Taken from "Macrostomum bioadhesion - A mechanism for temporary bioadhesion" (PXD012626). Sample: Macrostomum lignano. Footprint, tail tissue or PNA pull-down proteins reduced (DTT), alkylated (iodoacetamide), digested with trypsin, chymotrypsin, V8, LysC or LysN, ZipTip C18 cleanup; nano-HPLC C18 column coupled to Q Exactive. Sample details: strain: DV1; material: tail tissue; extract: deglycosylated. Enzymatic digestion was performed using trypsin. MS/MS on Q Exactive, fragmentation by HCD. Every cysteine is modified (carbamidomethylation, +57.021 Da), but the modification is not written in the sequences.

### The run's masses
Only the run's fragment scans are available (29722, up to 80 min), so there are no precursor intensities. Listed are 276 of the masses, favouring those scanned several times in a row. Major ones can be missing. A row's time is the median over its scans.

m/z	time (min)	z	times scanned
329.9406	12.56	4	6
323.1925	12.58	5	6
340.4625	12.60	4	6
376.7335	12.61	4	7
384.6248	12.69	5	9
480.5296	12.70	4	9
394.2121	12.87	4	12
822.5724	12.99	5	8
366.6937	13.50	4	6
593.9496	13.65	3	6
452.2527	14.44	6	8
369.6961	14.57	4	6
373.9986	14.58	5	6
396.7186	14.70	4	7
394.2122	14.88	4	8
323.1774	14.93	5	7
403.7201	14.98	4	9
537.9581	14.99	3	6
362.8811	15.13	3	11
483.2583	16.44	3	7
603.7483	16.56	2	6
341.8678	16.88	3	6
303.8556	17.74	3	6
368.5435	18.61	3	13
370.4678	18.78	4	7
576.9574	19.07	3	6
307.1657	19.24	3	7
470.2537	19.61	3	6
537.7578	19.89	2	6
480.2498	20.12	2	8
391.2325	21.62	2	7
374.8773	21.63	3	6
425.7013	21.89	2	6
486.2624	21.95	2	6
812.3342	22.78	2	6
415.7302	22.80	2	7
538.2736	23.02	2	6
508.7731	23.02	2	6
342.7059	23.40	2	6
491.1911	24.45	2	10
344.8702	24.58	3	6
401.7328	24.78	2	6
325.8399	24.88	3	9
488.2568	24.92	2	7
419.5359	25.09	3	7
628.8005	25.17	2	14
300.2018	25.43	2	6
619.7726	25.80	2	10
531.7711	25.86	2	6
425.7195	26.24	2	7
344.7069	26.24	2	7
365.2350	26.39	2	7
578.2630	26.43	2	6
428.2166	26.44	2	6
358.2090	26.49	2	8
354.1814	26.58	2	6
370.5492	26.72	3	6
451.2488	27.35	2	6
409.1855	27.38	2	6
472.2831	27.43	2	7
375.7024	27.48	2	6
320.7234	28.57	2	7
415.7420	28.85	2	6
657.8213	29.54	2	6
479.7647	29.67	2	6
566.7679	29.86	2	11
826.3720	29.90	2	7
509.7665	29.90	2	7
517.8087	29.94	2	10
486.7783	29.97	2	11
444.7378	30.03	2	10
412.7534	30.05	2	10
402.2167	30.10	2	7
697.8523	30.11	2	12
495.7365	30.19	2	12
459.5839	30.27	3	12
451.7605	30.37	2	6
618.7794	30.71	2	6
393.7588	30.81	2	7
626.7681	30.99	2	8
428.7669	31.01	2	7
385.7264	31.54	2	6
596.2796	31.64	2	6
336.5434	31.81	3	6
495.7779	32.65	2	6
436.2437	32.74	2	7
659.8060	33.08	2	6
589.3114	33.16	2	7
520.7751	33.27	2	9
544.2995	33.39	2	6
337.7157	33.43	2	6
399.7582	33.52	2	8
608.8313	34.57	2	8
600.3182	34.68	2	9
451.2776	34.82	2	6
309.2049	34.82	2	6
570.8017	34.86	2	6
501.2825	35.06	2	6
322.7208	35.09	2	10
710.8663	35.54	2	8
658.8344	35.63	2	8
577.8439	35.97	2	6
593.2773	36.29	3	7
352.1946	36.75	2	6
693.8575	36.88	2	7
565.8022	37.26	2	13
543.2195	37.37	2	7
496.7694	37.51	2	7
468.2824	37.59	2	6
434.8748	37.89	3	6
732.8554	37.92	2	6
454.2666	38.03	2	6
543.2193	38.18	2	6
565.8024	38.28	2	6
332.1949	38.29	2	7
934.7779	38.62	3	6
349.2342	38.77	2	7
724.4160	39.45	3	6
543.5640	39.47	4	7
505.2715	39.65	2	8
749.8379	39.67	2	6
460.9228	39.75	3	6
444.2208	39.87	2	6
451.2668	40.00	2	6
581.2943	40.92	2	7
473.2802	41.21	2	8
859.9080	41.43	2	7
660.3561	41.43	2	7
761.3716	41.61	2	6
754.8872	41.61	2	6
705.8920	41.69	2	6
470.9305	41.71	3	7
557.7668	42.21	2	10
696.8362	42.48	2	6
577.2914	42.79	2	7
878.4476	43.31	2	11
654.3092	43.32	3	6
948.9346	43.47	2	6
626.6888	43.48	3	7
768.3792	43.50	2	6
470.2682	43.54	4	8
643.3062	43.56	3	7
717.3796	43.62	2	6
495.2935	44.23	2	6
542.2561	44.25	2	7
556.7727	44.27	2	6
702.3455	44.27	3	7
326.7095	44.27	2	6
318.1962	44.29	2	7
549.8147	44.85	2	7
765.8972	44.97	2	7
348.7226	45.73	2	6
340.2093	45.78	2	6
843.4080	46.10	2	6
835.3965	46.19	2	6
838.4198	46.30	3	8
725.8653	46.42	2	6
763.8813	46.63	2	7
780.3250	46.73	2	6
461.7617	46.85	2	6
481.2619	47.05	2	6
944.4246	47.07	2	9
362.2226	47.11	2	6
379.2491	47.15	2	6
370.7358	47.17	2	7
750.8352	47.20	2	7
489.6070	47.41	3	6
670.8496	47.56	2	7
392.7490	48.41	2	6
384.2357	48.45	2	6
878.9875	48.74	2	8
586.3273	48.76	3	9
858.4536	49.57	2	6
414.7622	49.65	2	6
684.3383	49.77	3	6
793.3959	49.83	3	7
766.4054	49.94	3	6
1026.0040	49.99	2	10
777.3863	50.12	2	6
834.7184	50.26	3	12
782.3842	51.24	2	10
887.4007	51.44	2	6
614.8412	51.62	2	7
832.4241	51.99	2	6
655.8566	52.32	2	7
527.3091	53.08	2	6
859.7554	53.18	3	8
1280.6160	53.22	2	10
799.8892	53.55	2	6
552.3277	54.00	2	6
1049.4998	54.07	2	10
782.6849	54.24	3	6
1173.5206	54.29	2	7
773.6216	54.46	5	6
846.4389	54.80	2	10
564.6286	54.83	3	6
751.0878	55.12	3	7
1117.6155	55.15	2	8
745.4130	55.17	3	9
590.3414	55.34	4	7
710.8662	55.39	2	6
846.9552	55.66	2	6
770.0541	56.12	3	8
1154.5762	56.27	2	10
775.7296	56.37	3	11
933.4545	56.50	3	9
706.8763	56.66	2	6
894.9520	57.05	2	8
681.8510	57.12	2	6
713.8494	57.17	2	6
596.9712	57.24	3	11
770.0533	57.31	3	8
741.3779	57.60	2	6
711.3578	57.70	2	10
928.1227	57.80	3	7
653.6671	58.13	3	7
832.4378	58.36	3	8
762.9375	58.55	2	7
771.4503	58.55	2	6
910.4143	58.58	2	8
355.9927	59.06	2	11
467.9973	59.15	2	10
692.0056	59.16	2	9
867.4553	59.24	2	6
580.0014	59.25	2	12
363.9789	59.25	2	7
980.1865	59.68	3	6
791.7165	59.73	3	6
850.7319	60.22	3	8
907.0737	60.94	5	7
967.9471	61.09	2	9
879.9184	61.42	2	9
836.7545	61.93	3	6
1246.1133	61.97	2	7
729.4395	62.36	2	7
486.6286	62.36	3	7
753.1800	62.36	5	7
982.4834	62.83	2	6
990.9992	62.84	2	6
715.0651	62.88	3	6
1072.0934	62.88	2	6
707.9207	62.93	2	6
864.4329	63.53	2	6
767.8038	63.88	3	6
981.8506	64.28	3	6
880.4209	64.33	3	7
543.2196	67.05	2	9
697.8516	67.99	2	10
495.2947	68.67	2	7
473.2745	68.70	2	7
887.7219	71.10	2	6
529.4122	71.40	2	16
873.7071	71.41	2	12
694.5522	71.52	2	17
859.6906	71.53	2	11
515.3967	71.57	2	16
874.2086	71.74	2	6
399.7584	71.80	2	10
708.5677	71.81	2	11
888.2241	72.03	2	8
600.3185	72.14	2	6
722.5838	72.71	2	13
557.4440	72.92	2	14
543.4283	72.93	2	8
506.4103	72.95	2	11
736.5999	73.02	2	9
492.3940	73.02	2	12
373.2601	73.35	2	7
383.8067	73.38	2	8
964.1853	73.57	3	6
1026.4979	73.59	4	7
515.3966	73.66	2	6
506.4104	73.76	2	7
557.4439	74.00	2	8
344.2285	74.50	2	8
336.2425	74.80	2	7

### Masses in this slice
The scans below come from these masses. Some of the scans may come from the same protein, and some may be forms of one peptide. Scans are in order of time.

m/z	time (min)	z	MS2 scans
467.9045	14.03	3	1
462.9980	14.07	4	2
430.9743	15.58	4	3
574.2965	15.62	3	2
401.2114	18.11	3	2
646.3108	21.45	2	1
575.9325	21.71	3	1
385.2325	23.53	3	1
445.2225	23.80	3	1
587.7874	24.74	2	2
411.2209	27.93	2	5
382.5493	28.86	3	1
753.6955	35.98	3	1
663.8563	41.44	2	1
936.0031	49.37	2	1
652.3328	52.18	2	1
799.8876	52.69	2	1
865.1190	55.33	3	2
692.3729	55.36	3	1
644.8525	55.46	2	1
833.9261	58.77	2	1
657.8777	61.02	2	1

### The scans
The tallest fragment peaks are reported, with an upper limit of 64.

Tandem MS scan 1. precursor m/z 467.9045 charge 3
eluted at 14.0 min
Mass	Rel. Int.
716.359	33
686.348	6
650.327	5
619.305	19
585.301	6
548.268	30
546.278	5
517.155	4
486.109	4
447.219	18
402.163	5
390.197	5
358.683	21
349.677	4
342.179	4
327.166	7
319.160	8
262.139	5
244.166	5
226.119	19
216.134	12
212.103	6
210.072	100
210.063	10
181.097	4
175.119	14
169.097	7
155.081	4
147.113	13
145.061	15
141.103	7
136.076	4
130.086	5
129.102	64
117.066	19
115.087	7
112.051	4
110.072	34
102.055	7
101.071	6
Best candidate: GSSKPQTPATGAGDK
Confidence: high, 99%
Interpreted peaks: Imm-Q = 101.071; a(2) = 117.066; y(1)-H2O = 129.102; y(1)-NH3 = 130.086; b(2) = 145.061; y(1) = 147.113; y(2) = 262.139; y(3) = 319.160; int(PQT) = 327.166; b(4)-H2O = 342.179; y(8)-H2O^2 = 349.677; y(8)^2 = 358.683; y(4) = 390.197; y(5) = 447.219; y(6) = 548.268; b(6) = 585.301; y(7) = 619.305; b(7) = 686.348; y(8) = 716.359

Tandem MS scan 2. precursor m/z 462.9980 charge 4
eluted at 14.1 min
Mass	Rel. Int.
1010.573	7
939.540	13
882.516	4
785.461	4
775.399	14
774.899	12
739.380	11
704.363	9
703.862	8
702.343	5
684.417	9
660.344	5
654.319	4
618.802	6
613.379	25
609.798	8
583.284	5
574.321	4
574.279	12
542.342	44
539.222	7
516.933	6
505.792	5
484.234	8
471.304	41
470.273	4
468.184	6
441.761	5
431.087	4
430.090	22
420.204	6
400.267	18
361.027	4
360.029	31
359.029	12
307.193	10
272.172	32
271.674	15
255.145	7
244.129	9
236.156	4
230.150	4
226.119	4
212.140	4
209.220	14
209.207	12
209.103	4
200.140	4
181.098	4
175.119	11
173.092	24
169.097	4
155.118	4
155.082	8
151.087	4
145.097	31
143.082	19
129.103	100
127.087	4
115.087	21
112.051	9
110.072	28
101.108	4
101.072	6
Best candidate: KTAAASGDHAGPTAAAAKPR
Confidence: high, 99%
Interpreted peaks: a(1) = 101.108; Imm-H = 110.072; int(AA-CO) = 115.087; int(GP-CO) = 127.087; int(AA) = 143.082; int(TA-CO) = 145.097; int(GP) = 155.082; int(TA) = 173.092; y(1) = 175.119; int(AK) = 200.140; int(HA) = 209.103; b(2)-H2O = 212.140; int(AGP) = 226.119; b(2) = 230.150; y(4)^2 = 236.156; int(TAA) = 244.129; y(2)-NH3 = 255.145; y(5)^2 = 271.674; y(2) = 272.172; y(6)^2 = 307.193; y(3) = 400.267; b(9)^2 = 420.204; y(9)^2 = 441.761; y(10)^2 = 470.273; y(4) = 471.304; b(11)^2 = 484.234; y(11)^2 = 505.792; y(17)^3 = 516.933; y(5) = 542.342; b(13)-H2O^2 = 574.279; y(12)^2 = 574.321; b(13)^2 = 583.284; b(14)-H2O^2 = 609.798; y(6) = 613.379; b(14)^2 = 618.802; b(15)^2 = 654.319; y(14)^2 = 660.344; y(7) = 684.417; b(8) = 702.343; y(15)^2 = 703.862; y(15)^2+i = 704.363; y(16)^2 = 739.380; y(17)^2 = 774.899; y(17)^2+i = 775.399; y(8) = 785.461; y(9) = 882.516; y(10) = 939.540; y(11) = 1010.573

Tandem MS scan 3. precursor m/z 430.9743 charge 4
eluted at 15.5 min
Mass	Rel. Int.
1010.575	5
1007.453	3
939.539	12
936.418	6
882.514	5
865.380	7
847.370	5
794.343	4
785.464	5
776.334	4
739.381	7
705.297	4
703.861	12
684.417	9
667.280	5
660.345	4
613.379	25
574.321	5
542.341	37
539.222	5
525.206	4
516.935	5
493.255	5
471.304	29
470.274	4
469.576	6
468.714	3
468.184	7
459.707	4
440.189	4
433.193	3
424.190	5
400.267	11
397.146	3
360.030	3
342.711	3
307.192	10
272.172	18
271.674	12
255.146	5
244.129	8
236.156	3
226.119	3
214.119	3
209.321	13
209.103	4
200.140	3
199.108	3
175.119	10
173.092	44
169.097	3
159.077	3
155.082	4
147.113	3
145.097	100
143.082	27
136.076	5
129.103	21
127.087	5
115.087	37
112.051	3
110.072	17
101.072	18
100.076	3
Compared with scan 2, the neutral mass is about 128.09 Da lighter. Recurring here: that scan's y(10), y(10)^2, y(11), y(12)^2, y(14)^2, y(15)^2, y(16)^2 and y(17)^3.
Best candidate: TAAASGDHAGPTAAAAKPR
Confidence: high, 99%
Interpreted peaks: Imm-H = 110.072; int(AA-CO) = 115.087; int(AA) = 143.082; a(2) = 145.097; b(2)-H2O = 155.082; int(AS) = 159.077; b(2) = 173.092; y(1) = 175.119; int(PT) = 199.108; int(AK) = 200.140; int(HA) = 209.103; int(AAA) = 214.119; b(3)-H2O = 226.119; y(4)^2 = 236.156; b(3) = 244.129; y(2)-NH3 = 255.146; y(5)^2 = 271.674; y(2) = 272.172; y(6)^2 = 307.192; y(7)^2 = 342.711; int(SGDH) = 397.146; y(3) = 400.267; b(11)-H2O^2 = 459.707; b(11)^2 = 468.714; y(15)^3 = 469.576; y(10)^2 = 470.274; y(4) = 471.304; y(16)^3 = 493.255; y(17)^3 = 516.935; y(5) = 542.341; y(12)^2 = 574.321; y(6) = 613.379; y(14)^2 = 660.345; y(7) = 684.417; y(15)^2 = 703.861; y(16)^2 = 739.381; y(8) = 785.464; y(9) = 882.514; b(11) = 936.418; y(10) = 939.539; y(11) = 1010.575

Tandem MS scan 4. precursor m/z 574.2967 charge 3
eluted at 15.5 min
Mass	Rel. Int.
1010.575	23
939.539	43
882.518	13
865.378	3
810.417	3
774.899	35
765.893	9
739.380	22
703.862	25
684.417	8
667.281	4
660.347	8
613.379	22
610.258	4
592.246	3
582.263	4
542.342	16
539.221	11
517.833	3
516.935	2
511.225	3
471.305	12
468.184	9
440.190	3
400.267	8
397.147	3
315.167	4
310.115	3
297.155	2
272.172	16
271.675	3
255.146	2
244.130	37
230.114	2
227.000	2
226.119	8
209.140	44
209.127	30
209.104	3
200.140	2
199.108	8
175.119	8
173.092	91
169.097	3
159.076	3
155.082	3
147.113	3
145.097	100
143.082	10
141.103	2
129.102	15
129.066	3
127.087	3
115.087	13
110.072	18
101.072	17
The same neutral mass as scan 3, at another charge and at about the same time. Recurring here: scan 3's y(7), y(9), y(10), y(11), y(14)^2, y(15)^2, y(16)^2 and y(17)^3.
Best candidate: TAAASGDHAGPTAAAAKPR
Confidence: high, 99%
Interpreted peaks: int(AG-CO) = 101.072; Imm-H = 110.072; int(AA-CO) = 115.087; int(AG) = 129.066; int(AA) = 143.082; a(2) = 145.097; b(2)-H2O = 155.082; int(AS) = 159.076; b(2) = 173.092; y(1) = 175.119; int(PT) = 199.108; int(AK) = 200.140; int(HA) = 209.104; b(3)-H2O = 226.119; int(AAS) = 230.114; b(3) = 244.130; y(2)-NH3 = 255.146; y(5)^2 = 271.675; y(2) = 272.172; b(4)-H2O = 297.155; int(GDH) = 310.115; b(4) = 315.167; int(SGDH) = 397.147; y(3) = 400.267; y(4) = 471.305; y(17)^3 = 516.935; y(5) = 542.342; y(6) = 613.379; y(14)^2 = 660.347; y(7) = 684.417; y(15)^2 = 703.862; y(16)^2 = 739.380; y(17)-H2O^2 = 765.893; y(17)^2 = 774.899; y(18)^2 = 810.417; y(9) = 882.518; y(10) = 939.539; y(11) = 1010.575

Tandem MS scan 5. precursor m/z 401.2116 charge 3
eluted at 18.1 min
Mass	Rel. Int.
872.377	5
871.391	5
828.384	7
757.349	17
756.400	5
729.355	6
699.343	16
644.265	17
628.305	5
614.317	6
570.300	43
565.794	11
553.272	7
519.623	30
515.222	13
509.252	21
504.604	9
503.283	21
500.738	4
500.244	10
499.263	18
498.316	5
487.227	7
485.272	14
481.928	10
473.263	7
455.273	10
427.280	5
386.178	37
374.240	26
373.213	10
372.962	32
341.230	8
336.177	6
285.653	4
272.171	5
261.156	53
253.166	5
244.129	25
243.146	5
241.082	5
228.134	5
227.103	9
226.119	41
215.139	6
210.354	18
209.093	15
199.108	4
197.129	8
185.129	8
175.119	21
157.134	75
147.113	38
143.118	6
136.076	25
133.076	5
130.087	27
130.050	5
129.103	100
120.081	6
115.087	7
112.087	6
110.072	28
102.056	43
Best candidate: CVSGPVVEINK
Confidence: medium, 75%
Other contenders: anything else - very low, 25%
Interpreted peaks: Imm-E = 102.056; y(1)-H2O = 129.103; y(1)-NH3 = 130.087; y(1) = 147.113; y(2)-H2O = 243.146; y(2)-NH3 = 244.129; y(2) = 261.156; y(3) = 374.240; y(4)-H2O = 485.272; y(4) = 503.283

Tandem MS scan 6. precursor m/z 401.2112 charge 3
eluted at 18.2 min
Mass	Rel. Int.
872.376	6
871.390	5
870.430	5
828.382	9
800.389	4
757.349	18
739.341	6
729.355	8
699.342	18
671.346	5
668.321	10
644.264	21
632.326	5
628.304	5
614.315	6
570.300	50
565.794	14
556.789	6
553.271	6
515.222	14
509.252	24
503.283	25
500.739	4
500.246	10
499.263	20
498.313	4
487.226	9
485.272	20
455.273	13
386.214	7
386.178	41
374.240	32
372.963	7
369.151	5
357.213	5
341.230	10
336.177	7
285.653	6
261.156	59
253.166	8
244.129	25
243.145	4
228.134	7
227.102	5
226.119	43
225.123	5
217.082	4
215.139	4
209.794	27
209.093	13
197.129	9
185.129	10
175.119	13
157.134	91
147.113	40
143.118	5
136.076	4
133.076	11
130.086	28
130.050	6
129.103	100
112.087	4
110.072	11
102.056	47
Best candidate: CVSGPVVEINK
Confidence: medium, 75%
Other contenders: anything else - very low, 25%
Interpreted peaks: Imm-E = 102.056; y(1)-H2O = 129.103; y(1)-NH3 = 130.086; y(1) = 147.113; y(2)-H2O = 243.145; y(2)-NH3 = 244.129; y(2) = 261.156; y(3)-NH3 = 357.213; y(3) = 374.240; y(4)-H2O = 485.272; y(4) = 503.283

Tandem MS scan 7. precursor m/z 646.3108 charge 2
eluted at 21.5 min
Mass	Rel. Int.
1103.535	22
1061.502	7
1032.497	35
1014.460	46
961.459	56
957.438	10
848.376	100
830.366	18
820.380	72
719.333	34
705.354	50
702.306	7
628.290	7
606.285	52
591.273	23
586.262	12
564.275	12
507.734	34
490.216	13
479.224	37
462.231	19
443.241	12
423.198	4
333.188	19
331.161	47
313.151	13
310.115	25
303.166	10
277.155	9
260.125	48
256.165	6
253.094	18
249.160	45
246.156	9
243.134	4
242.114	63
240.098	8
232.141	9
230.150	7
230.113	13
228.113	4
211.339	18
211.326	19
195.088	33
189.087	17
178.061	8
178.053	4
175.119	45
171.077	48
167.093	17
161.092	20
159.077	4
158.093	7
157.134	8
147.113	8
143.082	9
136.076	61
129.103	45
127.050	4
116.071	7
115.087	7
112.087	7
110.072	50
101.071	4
Best candidate: TSAAIEQEETGR
Confidence: high, 99%
Interpreted peaks: Imm-Q = 101.071; Imm-R-NH3 = 112.087; int(AA-CO) = 115.087; int(AA) = 143.082; y(1)-NH3 = 158.093; int(SA) = 159.077; a(2) = 161.092; b(2)-H2O = 171.077; y(1) = 175.119; b(2) = 189.087; int(SAA) = 230.113; y(2) = 232.141; b(3)-H2O = 242.114; int(IE) = 243.134; int(AAI) = 256.165; b(3) = 260.125; a(4) = 303.166; b(4)-H2O = 313.151; b(4) = 331.161; y(3) = 333.188; y(4) = 462.231; y(5) = 591.273; y(6)-NH3 = 702.306; y(6) = 719.333; y(7)-H2O = 830.366; y(7) = 848.376; y(8) = 961.459; y(9) = 1032.497; y(10) = 1103.535

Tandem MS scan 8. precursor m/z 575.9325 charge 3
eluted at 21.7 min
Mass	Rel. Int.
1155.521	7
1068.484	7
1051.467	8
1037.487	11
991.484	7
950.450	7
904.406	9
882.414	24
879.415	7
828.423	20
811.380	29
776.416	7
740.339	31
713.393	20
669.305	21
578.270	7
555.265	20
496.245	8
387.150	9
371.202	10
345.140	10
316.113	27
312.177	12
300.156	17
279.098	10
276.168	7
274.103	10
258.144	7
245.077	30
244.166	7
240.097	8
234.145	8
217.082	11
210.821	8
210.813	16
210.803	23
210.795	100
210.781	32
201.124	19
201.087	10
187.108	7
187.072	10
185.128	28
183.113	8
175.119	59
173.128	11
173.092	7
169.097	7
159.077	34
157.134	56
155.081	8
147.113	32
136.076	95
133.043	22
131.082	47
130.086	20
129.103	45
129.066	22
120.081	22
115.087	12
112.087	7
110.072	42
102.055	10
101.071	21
Best candidate: LADEAASDAAAANGGQ(+0.98)HR
Confidence: medium, 75%
Other contenders: LADEAASDAAAAN(+0.98)GGQHR - very low, 20%
Interpreted peaks (top candidate): Imm-E = 102.055; Imm-H = 110.072; Imm-R-NH3 = 112.087; a(2) = 157.134; y(1) = 175.119; b(2) = 185.128; int(ASD) = 274.103; b(3) = 300.156; y(2) = 312.177; int(ADE) = 316.113; int(AASD) = 345.140; int(ADEA) = 387.150; y(5) = 555.265; y(12)^2 = 578.270; y(6) = 669.305; y(7) = 740.339; y(8) = 811.380; y(9) = 882.414; y(11)-NH3 = 1051.467; y(11) = 1068.484; y(12) = 1155.521

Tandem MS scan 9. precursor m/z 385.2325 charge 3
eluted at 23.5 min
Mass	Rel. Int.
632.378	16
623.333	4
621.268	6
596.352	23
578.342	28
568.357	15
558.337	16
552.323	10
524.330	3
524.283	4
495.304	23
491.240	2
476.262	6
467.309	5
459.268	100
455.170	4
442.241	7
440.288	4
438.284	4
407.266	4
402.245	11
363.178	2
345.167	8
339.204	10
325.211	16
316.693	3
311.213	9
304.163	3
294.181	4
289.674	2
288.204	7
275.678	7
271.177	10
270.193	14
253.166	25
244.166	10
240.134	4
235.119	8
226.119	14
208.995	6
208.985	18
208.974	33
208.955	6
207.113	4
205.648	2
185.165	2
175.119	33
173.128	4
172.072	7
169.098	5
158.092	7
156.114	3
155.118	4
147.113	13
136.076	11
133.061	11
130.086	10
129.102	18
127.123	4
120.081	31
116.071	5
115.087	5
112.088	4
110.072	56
Best candidate: LRPAGTVGNIR
Confidence: high, 99%
Interpreted peaks: Imm-R-NH3 = 112.088; y(1)-NH3 = 158.092; int(PA) = 169.098; int(GN) = 172.072; y(1) = 175.119; int(PAG) = 226.119; b(2)-NH3 = 253.166; b(2) = 270.193; y(2)-NH3 = 271.177; y(2) = 288.204; b(6)-H2O^2 = 289.674; y(3) = 402.245; b(4) = 438.284; y(4)-NH3 = 442.241; y(4) = 459.268; a(5) = 467.309; b(5) = 495.304; y(5) = 558.337; a(6) = 568.357; b(6)-H2O = 578.342; b(6) = 596.352

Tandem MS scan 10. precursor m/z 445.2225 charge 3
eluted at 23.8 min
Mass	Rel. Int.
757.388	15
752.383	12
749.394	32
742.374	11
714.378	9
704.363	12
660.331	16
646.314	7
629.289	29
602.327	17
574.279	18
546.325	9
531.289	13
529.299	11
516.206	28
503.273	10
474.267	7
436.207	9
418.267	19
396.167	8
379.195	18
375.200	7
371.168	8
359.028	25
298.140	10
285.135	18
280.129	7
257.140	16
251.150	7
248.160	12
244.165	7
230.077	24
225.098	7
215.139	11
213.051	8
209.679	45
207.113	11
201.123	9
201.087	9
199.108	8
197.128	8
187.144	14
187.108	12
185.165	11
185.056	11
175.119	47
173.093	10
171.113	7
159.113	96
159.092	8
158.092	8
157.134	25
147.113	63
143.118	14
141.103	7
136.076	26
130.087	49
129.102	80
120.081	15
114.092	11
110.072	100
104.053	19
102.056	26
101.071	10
Best candidate: SVSSSHFQVAER
Confidence: high, 99%
Interpreted peaks: Imm-Q = 101.071; Imm-E = 102.056; Imm-H = 110.072; Imm-F = 120.081; y(1)-NH3 = 158.092; a(2) = 159.113; y(1) = 175.119; b(2) = 187.108; y(3) = 375.200; y(4) = 474.267; y(10)^2 = 574.279; y(5) = 602.327; y(6) = 749.394

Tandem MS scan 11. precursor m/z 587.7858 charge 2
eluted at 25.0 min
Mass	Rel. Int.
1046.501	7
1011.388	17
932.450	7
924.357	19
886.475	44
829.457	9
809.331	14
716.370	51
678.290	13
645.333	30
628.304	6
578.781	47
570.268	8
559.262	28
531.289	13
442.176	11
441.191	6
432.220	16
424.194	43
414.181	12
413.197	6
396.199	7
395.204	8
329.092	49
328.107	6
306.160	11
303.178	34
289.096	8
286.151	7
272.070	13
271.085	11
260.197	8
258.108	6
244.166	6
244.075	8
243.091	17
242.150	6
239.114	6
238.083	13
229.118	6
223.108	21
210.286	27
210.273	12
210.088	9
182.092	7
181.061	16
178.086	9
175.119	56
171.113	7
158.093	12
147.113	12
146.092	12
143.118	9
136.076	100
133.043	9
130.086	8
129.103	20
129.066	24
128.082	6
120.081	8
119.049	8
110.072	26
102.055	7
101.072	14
Best candidate: QCGLANVEQR
Confidence: high, 99%
Interpreted peaks: a(1) = 101.072; Imm-E = 102.055; Imm-C(cam) = 133.043; int(GL-CO) = 143.118; y(1)-NH3 = 158.093; int(GL) = 171.113; y(1) = 175.119; int(VE) = 229.118; int(GLA) = 242.150; int(EQ) = 258.108; b(2)-H2O = 271.085; b(2)-NH3 = 272.070; y(2)-NH3 = 286.151; b(2) = 289.096; y(2) = 303.178; b(3)-H2O = 328.107; b(3)-NH3 = 329.092; y(3) = 432.220; b(4)-H2O = 441.191; b(4)-NH3 = 442.176; y(4) = 531.289; prec-H2O^2 = 578.781; y(5)-NH3 = 628.304; y(5) = 645.333; y(6) = 716.370; y(7) = 829.457; y(8) = 886.475; y(9) = 1046.501

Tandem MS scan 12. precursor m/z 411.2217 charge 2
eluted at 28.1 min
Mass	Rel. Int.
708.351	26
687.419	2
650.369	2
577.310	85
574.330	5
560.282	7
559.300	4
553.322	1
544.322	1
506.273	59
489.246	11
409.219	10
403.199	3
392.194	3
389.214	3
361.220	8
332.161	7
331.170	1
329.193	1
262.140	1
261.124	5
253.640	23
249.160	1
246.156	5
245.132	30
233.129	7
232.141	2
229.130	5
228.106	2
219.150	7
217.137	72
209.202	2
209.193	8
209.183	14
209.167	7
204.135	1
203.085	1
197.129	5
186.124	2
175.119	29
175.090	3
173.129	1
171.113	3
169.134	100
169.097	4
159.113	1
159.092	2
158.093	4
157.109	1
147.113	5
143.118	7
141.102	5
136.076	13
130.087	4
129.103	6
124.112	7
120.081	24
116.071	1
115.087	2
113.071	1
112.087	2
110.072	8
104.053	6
Best candidate: IMSLMAR
Confidence: medium, 75%
Other contenders: anything else - very low, 25%
Interpreted peaks: Imm-M = 104.053; Imm-R-NH3 = 112.087; y(1)-H2O = 157.109; y(1)-NH3 = 158.093; int(MA-CO) = 175.090; y(1) = 175.119; int(MA) = 203.085; a(2) = 217.137; y(2)-NH3 = 229.130; b(2) = 245.132; y(2) = 246.156; b(3) = 332.161; int(SLMA) = 403.199; y(5)-H2O = 559.300; y(5)-NH3 = 560.282; y(5) = 577.310; y(6) = 708.351

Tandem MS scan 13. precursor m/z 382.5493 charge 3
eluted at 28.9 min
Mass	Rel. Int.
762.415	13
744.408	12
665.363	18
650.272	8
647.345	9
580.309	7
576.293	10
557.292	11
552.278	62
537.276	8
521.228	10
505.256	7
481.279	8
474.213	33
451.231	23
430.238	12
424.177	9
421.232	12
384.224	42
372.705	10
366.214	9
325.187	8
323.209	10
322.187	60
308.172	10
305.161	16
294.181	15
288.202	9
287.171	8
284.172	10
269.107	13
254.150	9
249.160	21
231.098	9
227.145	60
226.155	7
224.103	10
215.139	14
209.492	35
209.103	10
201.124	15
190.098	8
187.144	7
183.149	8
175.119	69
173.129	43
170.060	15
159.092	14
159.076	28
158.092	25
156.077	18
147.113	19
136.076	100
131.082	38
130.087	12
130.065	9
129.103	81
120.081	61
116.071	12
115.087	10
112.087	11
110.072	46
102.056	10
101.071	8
Best candidate: SAKPPLTEFR
Confidence: high, 99%
Interpreted peaks: Imm-E = 102.056; Imm-R-NH3 = 112.087; Imm-F = 120.081; a(2) = 131.082; y(1)-NH3 = 158.092; b(2) = 159.076; y(1) = 175.119; int(LT-CO) = 187.144; int(LT) = 215.139; int(KP) = 226.155; int(TE) = 231.098; b(3) = 287.171; y(2)-NH3 = 305.161; y(2) = 322.187; int(KPP) = 323.209; b(4)-H2O = 366.214; y(6)-H2O^2 = 372.705; b(4) = 384.224; y(7)-H2O^2 = 421.232; y(7)^2 = 430.238; y(3) = 451.231; b(5) = 481.279; y(4) = 552.278; y(5) = 665.363; y(6)-H2O = 744.408; y(6) = 762.415

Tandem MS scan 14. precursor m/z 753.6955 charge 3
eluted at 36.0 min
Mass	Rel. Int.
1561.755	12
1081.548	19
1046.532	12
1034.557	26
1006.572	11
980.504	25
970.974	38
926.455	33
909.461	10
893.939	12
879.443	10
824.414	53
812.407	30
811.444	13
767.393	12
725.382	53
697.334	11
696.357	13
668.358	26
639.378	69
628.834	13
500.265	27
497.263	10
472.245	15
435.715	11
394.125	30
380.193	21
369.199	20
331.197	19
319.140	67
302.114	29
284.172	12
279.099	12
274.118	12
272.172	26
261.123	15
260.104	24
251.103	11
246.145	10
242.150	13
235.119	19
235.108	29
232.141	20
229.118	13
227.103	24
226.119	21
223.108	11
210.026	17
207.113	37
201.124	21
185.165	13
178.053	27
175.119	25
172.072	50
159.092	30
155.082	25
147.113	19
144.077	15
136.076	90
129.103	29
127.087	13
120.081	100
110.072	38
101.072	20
Best candidate: NGFPGPQGPYYTGVGANNVHGR
Confidence: high, 99%
Interpreted peaks: Imm-Q = 101.072; Imm-H = 110.072; Imm-F = 120.081; int(PG-CO) = 127.087; Imm-Y = 136.076; a(2) = 144.077; int(PG) = 155.082; b(2) = 172.072; y(1) = 175.119; int(PQ) = 226.119; y(2) = 232.141; int(PY) = 261.123; b(3)-NH3 = 302.114; b(3) = 319.140; y(3) = 369.199; int(PGPQ) = 380.193; y(6) = 696.357; y(7) = 767.393; y(8) = 824.414; y(17)^2 = 893.939; y(19)^2 = 970.974; y(10) = 980.504; y(11) = 1081.548; y(15) = 1561.755

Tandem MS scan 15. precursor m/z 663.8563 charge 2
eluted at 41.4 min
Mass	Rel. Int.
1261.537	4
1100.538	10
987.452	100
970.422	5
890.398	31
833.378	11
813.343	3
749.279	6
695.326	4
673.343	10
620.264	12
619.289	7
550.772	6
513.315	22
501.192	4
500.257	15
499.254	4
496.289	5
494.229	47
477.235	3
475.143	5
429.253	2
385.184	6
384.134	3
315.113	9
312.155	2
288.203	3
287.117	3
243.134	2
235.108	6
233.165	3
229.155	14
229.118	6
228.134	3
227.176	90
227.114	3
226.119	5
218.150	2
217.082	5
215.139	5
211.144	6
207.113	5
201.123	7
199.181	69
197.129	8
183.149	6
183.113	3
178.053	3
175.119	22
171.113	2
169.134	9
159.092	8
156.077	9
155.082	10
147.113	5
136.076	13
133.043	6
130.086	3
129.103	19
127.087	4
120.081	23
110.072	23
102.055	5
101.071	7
Best candidate: LLLPGCCPQLR
Confidence: high, 99%
Interpreted peaks: Imm-Q = 101.071; int(PG-CO) = 127.087; Imm-C(cam) = 133.043; int(PG) = 155.082; y(1) = 175.119; int(LP-CO) = 183.149; a(2) = 199.181; int(LP) = 211.144; int(PQ) = 226.119; b(2) = 227.176; y(2) = 288.203; int(PGC) = 315.113; int(PGCC) = 475.143; y(8)^2 = 494.229; y(4)-NH3 = 496.289; y(4) = 513.315; y(9)^2 = 550.772; y(5) = 673.343; y(6) = 833.378; y(7) = 890.398; y(8)-NH3 = 970.422; y(8) = 987.452; y(9) = 1100.538

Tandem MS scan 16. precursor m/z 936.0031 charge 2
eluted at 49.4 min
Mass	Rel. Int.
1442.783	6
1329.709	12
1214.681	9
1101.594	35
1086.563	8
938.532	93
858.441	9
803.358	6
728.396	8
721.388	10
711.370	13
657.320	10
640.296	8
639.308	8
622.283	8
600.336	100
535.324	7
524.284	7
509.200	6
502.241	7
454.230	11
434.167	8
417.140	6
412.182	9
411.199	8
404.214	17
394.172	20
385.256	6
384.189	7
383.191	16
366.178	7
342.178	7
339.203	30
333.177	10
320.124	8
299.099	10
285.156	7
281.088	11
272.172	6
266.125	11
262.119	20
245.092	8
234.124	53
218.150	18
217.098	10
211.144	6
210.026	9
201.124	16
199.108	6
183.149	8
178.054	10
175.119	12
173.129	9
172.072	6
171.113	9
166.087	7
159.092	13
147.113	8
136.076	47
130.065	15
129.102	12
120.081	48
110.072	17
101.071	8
Best candidate: LGNGSLDLYPLQPVADAK
Confidence: high, 99%
Interpreted peaks: Imm-Q = 101.071; y(1)-H2O = 129.102; Imm-Y = 136.076; y(1) = 147.113; b(2) = 171.113; int(GN) = 172.072; int(PL-CO) = 183.149; y(2)-NH3 = 201.124; int(PL) = 211.144; y(2) = 218.150; b(3) = 285.156; y(3) = 333.177; int(PLQ) = 339.203; b(4) = 342.178; int(PVAD) = 383.191; y(4) = 404.214; b(5)-H2O = 411.199; b(5)-NH3 = 412.182; int(PVADA) = 454.230; b(6)-H2O = 524.284; int(PLQPV) = 535.324; y(6) = 600.336; b(7)-H2O = 639.308; b(7)-NH3 = 640.296; b(7) = 657.320; y(7)-NH3 = 711.370; y(7) = 728.396; y(9) = 938.532; y(10) = 1101.594; y(11) = 1214.681; y(12) = 1329.709; y(13) = 1442.783

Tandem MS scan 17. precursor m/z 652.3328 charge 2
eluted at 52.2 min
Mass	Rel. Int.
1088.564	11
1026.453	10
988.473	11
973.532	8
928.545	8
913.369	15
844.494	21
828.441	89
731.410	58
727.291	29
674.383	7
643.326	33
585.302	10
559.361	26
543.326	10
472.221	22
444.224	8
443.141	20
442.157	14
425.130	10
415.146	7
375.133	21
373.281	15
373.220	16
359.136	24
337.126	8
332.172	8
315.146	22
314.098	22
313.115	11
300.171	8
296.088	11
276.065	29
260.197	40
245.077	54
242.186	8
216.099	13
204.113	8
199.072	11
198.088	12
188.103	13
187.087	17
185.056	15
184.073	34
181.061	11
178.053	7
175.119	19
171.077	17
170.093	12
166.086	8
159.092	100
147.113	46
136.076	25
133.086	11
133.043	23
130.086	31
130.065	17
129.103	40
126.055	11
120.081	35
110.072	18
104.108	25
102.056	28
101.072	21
Best candidate: QSDELGDWLLK
Confidence: high, 99%
Interpreted peaks: a(1) = 101.072; Imm-E = 102.056; y(1)-H2O = 129.103; y(1)-NH3 = 130.086; y(1) = 147.113; Imm-W = 159.092; a(2) = 188.103; b(2)-H2O = 198.088; b(2)-NH3 = 199.072; b(2) = 216.099; y(2)-H2O = 242.186; int(DE) = 245.077; y(2) = 260.197; int(WL) = 300.171; b(3)-H2O = 313.115; b(3)-NH3 = 314.098; int(GDW) = 359.136; y(3) = 373.281; b(4)-H2O = 442.157; b(4)-NH3 = 443.141; int(LGDW) = 472.221; y(4) = 559.361; prec-H2O^2 = 643.326; y(5) = 674.383; b(7)-H2O = 727.291; y(6) = 731.410; y(7) = 844.494; b(8)-H2O = 913.369; y(8) = 973.532; b(9)-H2O = 1026.453; y(9) = 1088.564

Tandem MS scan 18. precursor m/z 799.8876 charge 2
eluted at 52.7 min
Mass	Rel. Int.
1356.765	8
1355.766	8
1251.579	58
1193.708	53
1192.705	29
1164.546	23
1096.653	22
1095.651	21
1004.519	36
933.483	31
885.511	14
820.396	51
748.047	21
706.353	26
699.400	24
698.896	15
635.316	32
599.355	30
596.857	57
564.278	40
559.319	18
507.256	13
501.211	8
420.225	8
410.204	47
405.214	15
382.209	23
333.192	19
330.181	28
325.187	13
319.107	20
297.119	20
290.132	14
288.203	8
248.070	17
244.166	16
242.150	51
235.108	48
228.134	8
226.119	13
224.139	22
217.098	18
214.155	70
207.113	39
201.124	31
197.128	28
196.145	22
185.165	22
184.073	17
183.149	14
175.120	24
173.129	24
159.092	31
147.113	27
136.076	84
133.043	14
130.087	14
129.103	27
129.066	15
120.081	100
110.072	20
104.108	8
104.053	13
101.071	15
Best candidate: FSISCALNAAGSSWK
Confidence: high, 99%
Interpreted peaks: Imm-F = 120.081; y(1)-H2O = 129.103; y(1)-NH3 = 130.087; Imm-C(cam) = 133.043; y(1) = 147.113; Imm-W = 159.092; a(2) = 207.113; b(2)-H2O = 217.098; b(2) = 235.108; int(SCA) = 319.107; b(3)-H2O = 330.181; y(2) = 333.192; y(3) = 420.225; y(4) = 507.256; y(5) = 564.278; y(6) = 635.316; y(7) = 706.353; y(8) = 820.396; y(9) = 933.483; y(10) = 1004.519; y(11) = 1164.546; y(12) = 1251.579

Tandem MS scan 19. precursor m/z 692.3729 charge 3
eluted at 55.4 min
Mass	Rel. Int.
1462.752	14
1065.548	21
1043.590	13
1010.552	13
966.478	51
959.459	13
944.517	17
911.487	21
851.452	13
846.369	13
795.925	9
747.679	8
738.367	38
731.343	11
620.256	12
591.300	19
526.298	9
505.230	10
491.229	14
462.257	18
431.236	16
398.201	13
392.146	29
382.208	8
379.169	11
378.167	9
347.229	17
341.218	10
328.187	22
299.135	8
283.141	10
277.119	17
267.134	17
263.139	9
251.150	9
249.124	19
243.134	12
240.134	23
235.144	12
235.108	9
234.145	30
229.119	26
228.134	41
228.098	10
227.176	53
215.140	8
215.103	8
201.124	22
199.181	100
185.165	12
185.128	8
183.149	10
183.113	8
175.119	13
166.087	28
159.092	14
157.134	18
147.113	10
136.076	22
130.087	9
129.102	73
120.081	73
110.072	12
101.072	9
Best candidate: ILEEKPSNVVDIFEDISK
Confidence: high, 99%
Interpreted peaks: Imm-F = 120.081; y(1)-H2O = 129.102; y(1)-NH3 = 130.087; y(1) = 147.113; int(IS-H2O) = 183.113; a(2) = 199.181; int(IS) = 201.124; int(VD) = 215.103; int(LE-CO) = 215.140; b(2) = 227.176; int(DI) = 229.119; y(2) = 234.145; int(LE) = 243.134; int(FE-CO) = 249.124; int(FE) = 277.119; int(PSN) = 299.135; int(VDI) = 328.187; y(3) = 347.229; int(FED) = 392.146; int(PSNV) = 398.201; y(4) = 462.257; int(DIFE) = 505.230; y(5) = 591.300; y(6) = 738.367; y(14)^2 = 795.925; y(7) = 851.452; b(8) = 911.487; y(8) = 966.478; b(9) = 1010.552; y(9) = 1065.548; y(13) = 1462.752

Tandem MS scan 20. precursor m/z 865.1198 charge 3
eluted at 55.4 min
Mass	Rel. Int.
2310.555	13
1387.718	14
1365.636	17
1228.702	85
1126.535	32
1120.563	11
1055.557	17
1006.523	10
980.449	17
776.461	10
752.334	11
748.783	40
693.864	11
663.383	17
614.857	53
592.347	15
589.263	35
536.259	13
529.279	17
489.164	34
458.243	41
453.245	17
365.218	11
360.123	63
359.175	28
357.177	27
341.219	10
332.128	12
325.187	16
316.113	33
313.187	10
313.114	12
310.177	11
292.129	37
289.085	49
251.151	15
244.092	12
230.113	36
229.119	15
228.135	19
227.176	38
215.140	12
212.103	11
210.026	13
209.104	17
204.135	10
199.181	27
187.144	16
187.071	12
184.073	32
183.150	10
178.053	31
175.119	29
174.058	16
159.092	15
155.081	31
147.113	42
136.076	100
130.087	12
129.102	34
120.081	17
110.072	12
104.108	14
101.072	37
Best candidate: AHAQQSELDQSAVPGAVQLAGFLAGK
Confidence: fairly high, 90%
Interpreted peaks: Imm-Q = 101.072; Imm-H = 110.072; Imm-F = 120.081; y(1)-H2O = 129.102; y(1)-NH3 = 130.087; y(1) = 147.113; y(2) = 204.135; b(2) = 209.104; int(GAV) = 228.135; int(QLA) = 313.187; int(AVPG) = 325.187; int(VQL) = 341.219; int(LDQ) = 357.177; int(PGAVQ) = 453.245; b(5) = 536.259; b(11)-H2O^2 = 589.263; y(6) = 592.347; y(13)^2 = 614.857; y(7) = 663.383; b(7) = 752.334; y(8) = 776.461; b(9) = 980.449; y(13) = 1228.702; b(13) = 1365.636

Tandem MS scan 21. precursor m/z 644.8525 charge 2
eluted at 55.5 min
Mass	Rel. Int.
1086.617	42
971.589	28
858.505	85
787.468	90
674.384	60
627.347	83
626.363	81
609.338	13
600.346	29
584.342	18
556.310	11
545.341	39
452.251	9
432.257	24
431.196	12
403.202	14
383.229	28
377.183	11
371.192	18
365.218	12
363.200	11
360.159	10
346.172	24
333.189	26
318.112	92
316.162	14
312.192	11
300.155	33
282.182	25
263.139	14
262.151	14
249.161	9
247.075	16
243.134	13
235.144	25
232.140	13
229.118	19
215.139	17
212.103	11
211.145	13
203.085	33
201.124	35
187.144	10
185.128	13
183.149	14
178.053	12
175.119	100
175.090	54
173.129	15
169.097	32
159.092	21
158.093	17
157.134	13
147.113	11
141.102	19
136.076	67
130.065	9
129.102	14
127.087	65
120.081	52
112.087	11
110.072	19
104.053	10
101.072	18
Best candidate: AMDLALELVTGR
Confidence: high, 99%
Interpreted peaks: Imm-M = 104.053; Imm-R-NH3 = 112.087; int(LA-CO) = 157.134; y(1)-NH3 = 158.093; int(VT-CO) = 173.129; a(2) = 175.090; y(1) = 175.119; int(LA) = 185.128; int(VT) = 201.124; b(2) = 203.085; int(LE-CO) = 215.139; int(DL) = 229.118; y(2) = 232.140; int(LE) = 243.134; int(MD) = 247.075; int(DLA) = 300.155; y(3)-NH3 = 316.162; b(3) = 318.112; y(3) = 333.189; int(MDL) = 360.159; a(4) = 403.202; b(4) = 431.196; y(4) = 432.257; y(5) = 545.341; y(11)^2 = 609.338; y(6) = 674.384; y(7) = 787.468; y(8) = 858.505; y(9) = 971.589; y(10) = 1086.617

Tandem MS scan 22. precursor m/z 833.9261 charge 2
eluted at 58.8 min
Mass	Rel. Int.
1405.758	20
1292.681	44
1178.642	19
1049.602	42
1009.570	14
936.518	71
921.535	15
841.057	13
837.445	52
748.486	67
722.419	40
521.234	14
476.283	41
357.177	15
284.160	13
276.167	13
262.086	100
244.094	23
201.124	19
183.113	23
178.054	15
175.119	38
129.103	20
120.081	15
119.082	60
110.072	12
Best candidate: TCLNELVDFVTVTR
Confidence: high, 99%
Interpreted peaks: Imm-F = 120.081; y(1) = 175.119; int(VT-H2O) = 183.113; int(VT) = 201.124; int(NE) = 244.094; b(2) = 262.086; y(2) = 276.167; int(LNE) = 357.177; y(4) = 476.283; y(6) = 722.419; y(7) = 837.445; y(8) = 936.518; y(9) = 1049.602; y(10) = 1178.642; y(11) = 1292.681; y(12) = 1405.758

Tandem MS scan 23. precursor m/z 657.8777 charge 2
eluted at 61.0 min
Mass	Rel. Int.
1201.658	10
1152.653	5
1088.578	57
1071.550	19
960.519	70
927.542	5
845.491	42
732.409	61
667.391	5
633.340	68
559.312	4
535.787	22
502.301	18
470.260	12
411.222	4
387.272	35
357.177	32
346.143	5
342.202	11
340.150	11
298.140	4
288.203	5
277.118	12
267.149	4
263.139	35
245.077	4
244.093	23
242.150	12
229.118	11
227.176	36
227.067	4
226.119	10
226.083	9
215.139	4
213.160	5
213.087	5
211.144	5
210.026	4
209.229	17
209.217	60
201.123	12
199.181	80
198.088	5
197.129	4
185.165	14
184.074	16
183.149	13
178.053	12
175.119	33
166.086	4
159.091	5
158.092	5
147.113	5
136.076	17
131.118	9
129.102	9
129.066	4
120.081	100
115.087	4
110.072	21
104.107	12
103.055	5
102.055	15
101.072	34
Best candidate: ILQDLVMDVLR
Confidence: high, 99%
Interpreted peaks: Imm-Q = 101.072; y(1)-NH3 = 158.092; y(1) = 175.119; int(LV-CO) = 185.165; a(2) = 199.181; int(DL-CO) = 201.123; int(LV) = 213.160; b(2) = 227.176; int(DL) = 229.118; int(LQ) = 242.150; int(QD) = 244.093; y(2) = 288.203; int(VMD) = 346.143; int(LQD) = 357.177; y(3) = 387.272; b(4) = 470.260; y(4) = 502.301; y(9)-H2O^2 = 535.787; y(5) = 633.340; y(6) = 732.409; y(7) = 845.491; y(8) = 960.519; y(9)-NH3 = 1071.550; y(9) = 1088.578; y(10) = 1201.658

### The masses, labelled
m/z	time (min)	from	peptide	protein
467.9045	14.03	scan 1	GSSKPQTPATGAGDK	Protein kinase domain-containing protein (A0A1I8INK1)
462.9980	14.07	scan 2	KTAAASGDHAGPTAAAAKPR	Uncharacterized protein (A0A267G3V2)
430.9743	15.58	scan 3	TAAASGDHAGPTAAAAKPR	Uncharacterized protein (A0A267G3V2)
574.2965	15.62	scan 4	TAAASGDHAGPTAAAAKPR	Uncharacterized protein (A0A267G3V2)
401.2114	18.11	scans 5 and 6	CVSGPVVEINK (uncertain)	-
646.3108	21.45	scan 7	TSAAIEQEETGR	Coatomer subunit beta (A0A1I8IAJ2)
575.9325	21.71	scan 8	LADEAASDAAAANGGQ(+0.98)HR (site uncertain)	Uncharacterized protein (A0A267G3V2)
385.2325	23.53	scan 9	LRPAGTVGNIR	Uncharacterized protein (A0A267G3V2)
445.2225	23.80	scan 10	SVSSSHFQVAER	Serine/threonine protein phosphatase 2A regulatory subunit (A0A267G3S9)
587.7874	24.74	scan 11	QCGLANVEQR	Uncharacterized protein (A0A267G3V2)
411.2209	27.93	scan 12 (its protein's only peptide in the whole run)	IMSLMAR (uncertain)	DPH-type MB domain-containing protein (A0A1I8IH42), if the peptide is right (rests on one peptide)
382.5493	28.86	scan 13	SAKPPLTEFR	Uncharacterized protein (A0A267G3V2)
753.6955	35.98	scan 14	NGFPGPQGPYYTGVGANNVHGR	Glutamine synthetase (A0A1I8IP23)
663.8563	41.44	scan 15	LLLPGCCPQLR	Uncharacterized protein (A0A267G3V2)
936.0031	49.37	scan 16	LGNGSLDLYPLQPVADAK	Uncharacterized protein (A0A267G3V2)
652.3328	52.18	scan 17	QSDELGDWLLK	Uncharacterized protein (A0A267G3V2)
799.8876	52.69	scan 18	FSISCALNAAGSSWK	Uncharacterized protein (A0A267G3V2)
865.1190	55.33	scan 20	AHAQQSELDQSAVPGAVQLAGFLAGK	Uncharacterized protein (A0A267G3V2)
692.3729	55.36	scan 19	ILEEKPSNVVDIFEDISK	Protein kinase domain-containing protein (A0A1I8INK1)
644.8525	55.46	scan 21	AMDLALELVTGR	Coatomer subunit beta (A0A1I8IAJ2)
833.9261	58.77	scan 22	TCLNELVDFVTVTR	Serine/threonine protein phosphatase 2A regulatory subunit (A0A267G3S9)
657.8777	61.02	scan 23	ILQDLVMDVLR	Coatomer subunit beta (A0A1I8IAJ2)

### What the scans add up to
- Scans 1 and 19: 2 peptides of Protein kinase domain-containing protein (A0A1I8INK1). These scans cover residues 1214-1228 and 1268-1285 of its 1613 residues.
- Scans 2, 3, 4, 8, 9, 11, 13, 15, 16, 17, 18 and 20: 11 peptides of Uncharacterized protein (BOX15_Mlig008845g1, A0A267G3V2). These scans cover residues 113-123, 150-221, 315-332, 375-392, 450-460 and 497-516 of its 896 residues.
- Scans 7, 21 and 23: 3 peptides of Coatomer subunit beta (A0A1I8IAJ2). These scans cover residues 352-362, 375-386 and 402-413 of its 1433 residues.
- Scans 10 and 22: 2 peptides of Serine/threonine protein phosphatase 2A regulatory subunit (BOX15_Mlig033290g3, A0A267G3S9). These scans cover residues 107-120 and 367-378 of its 472 residues.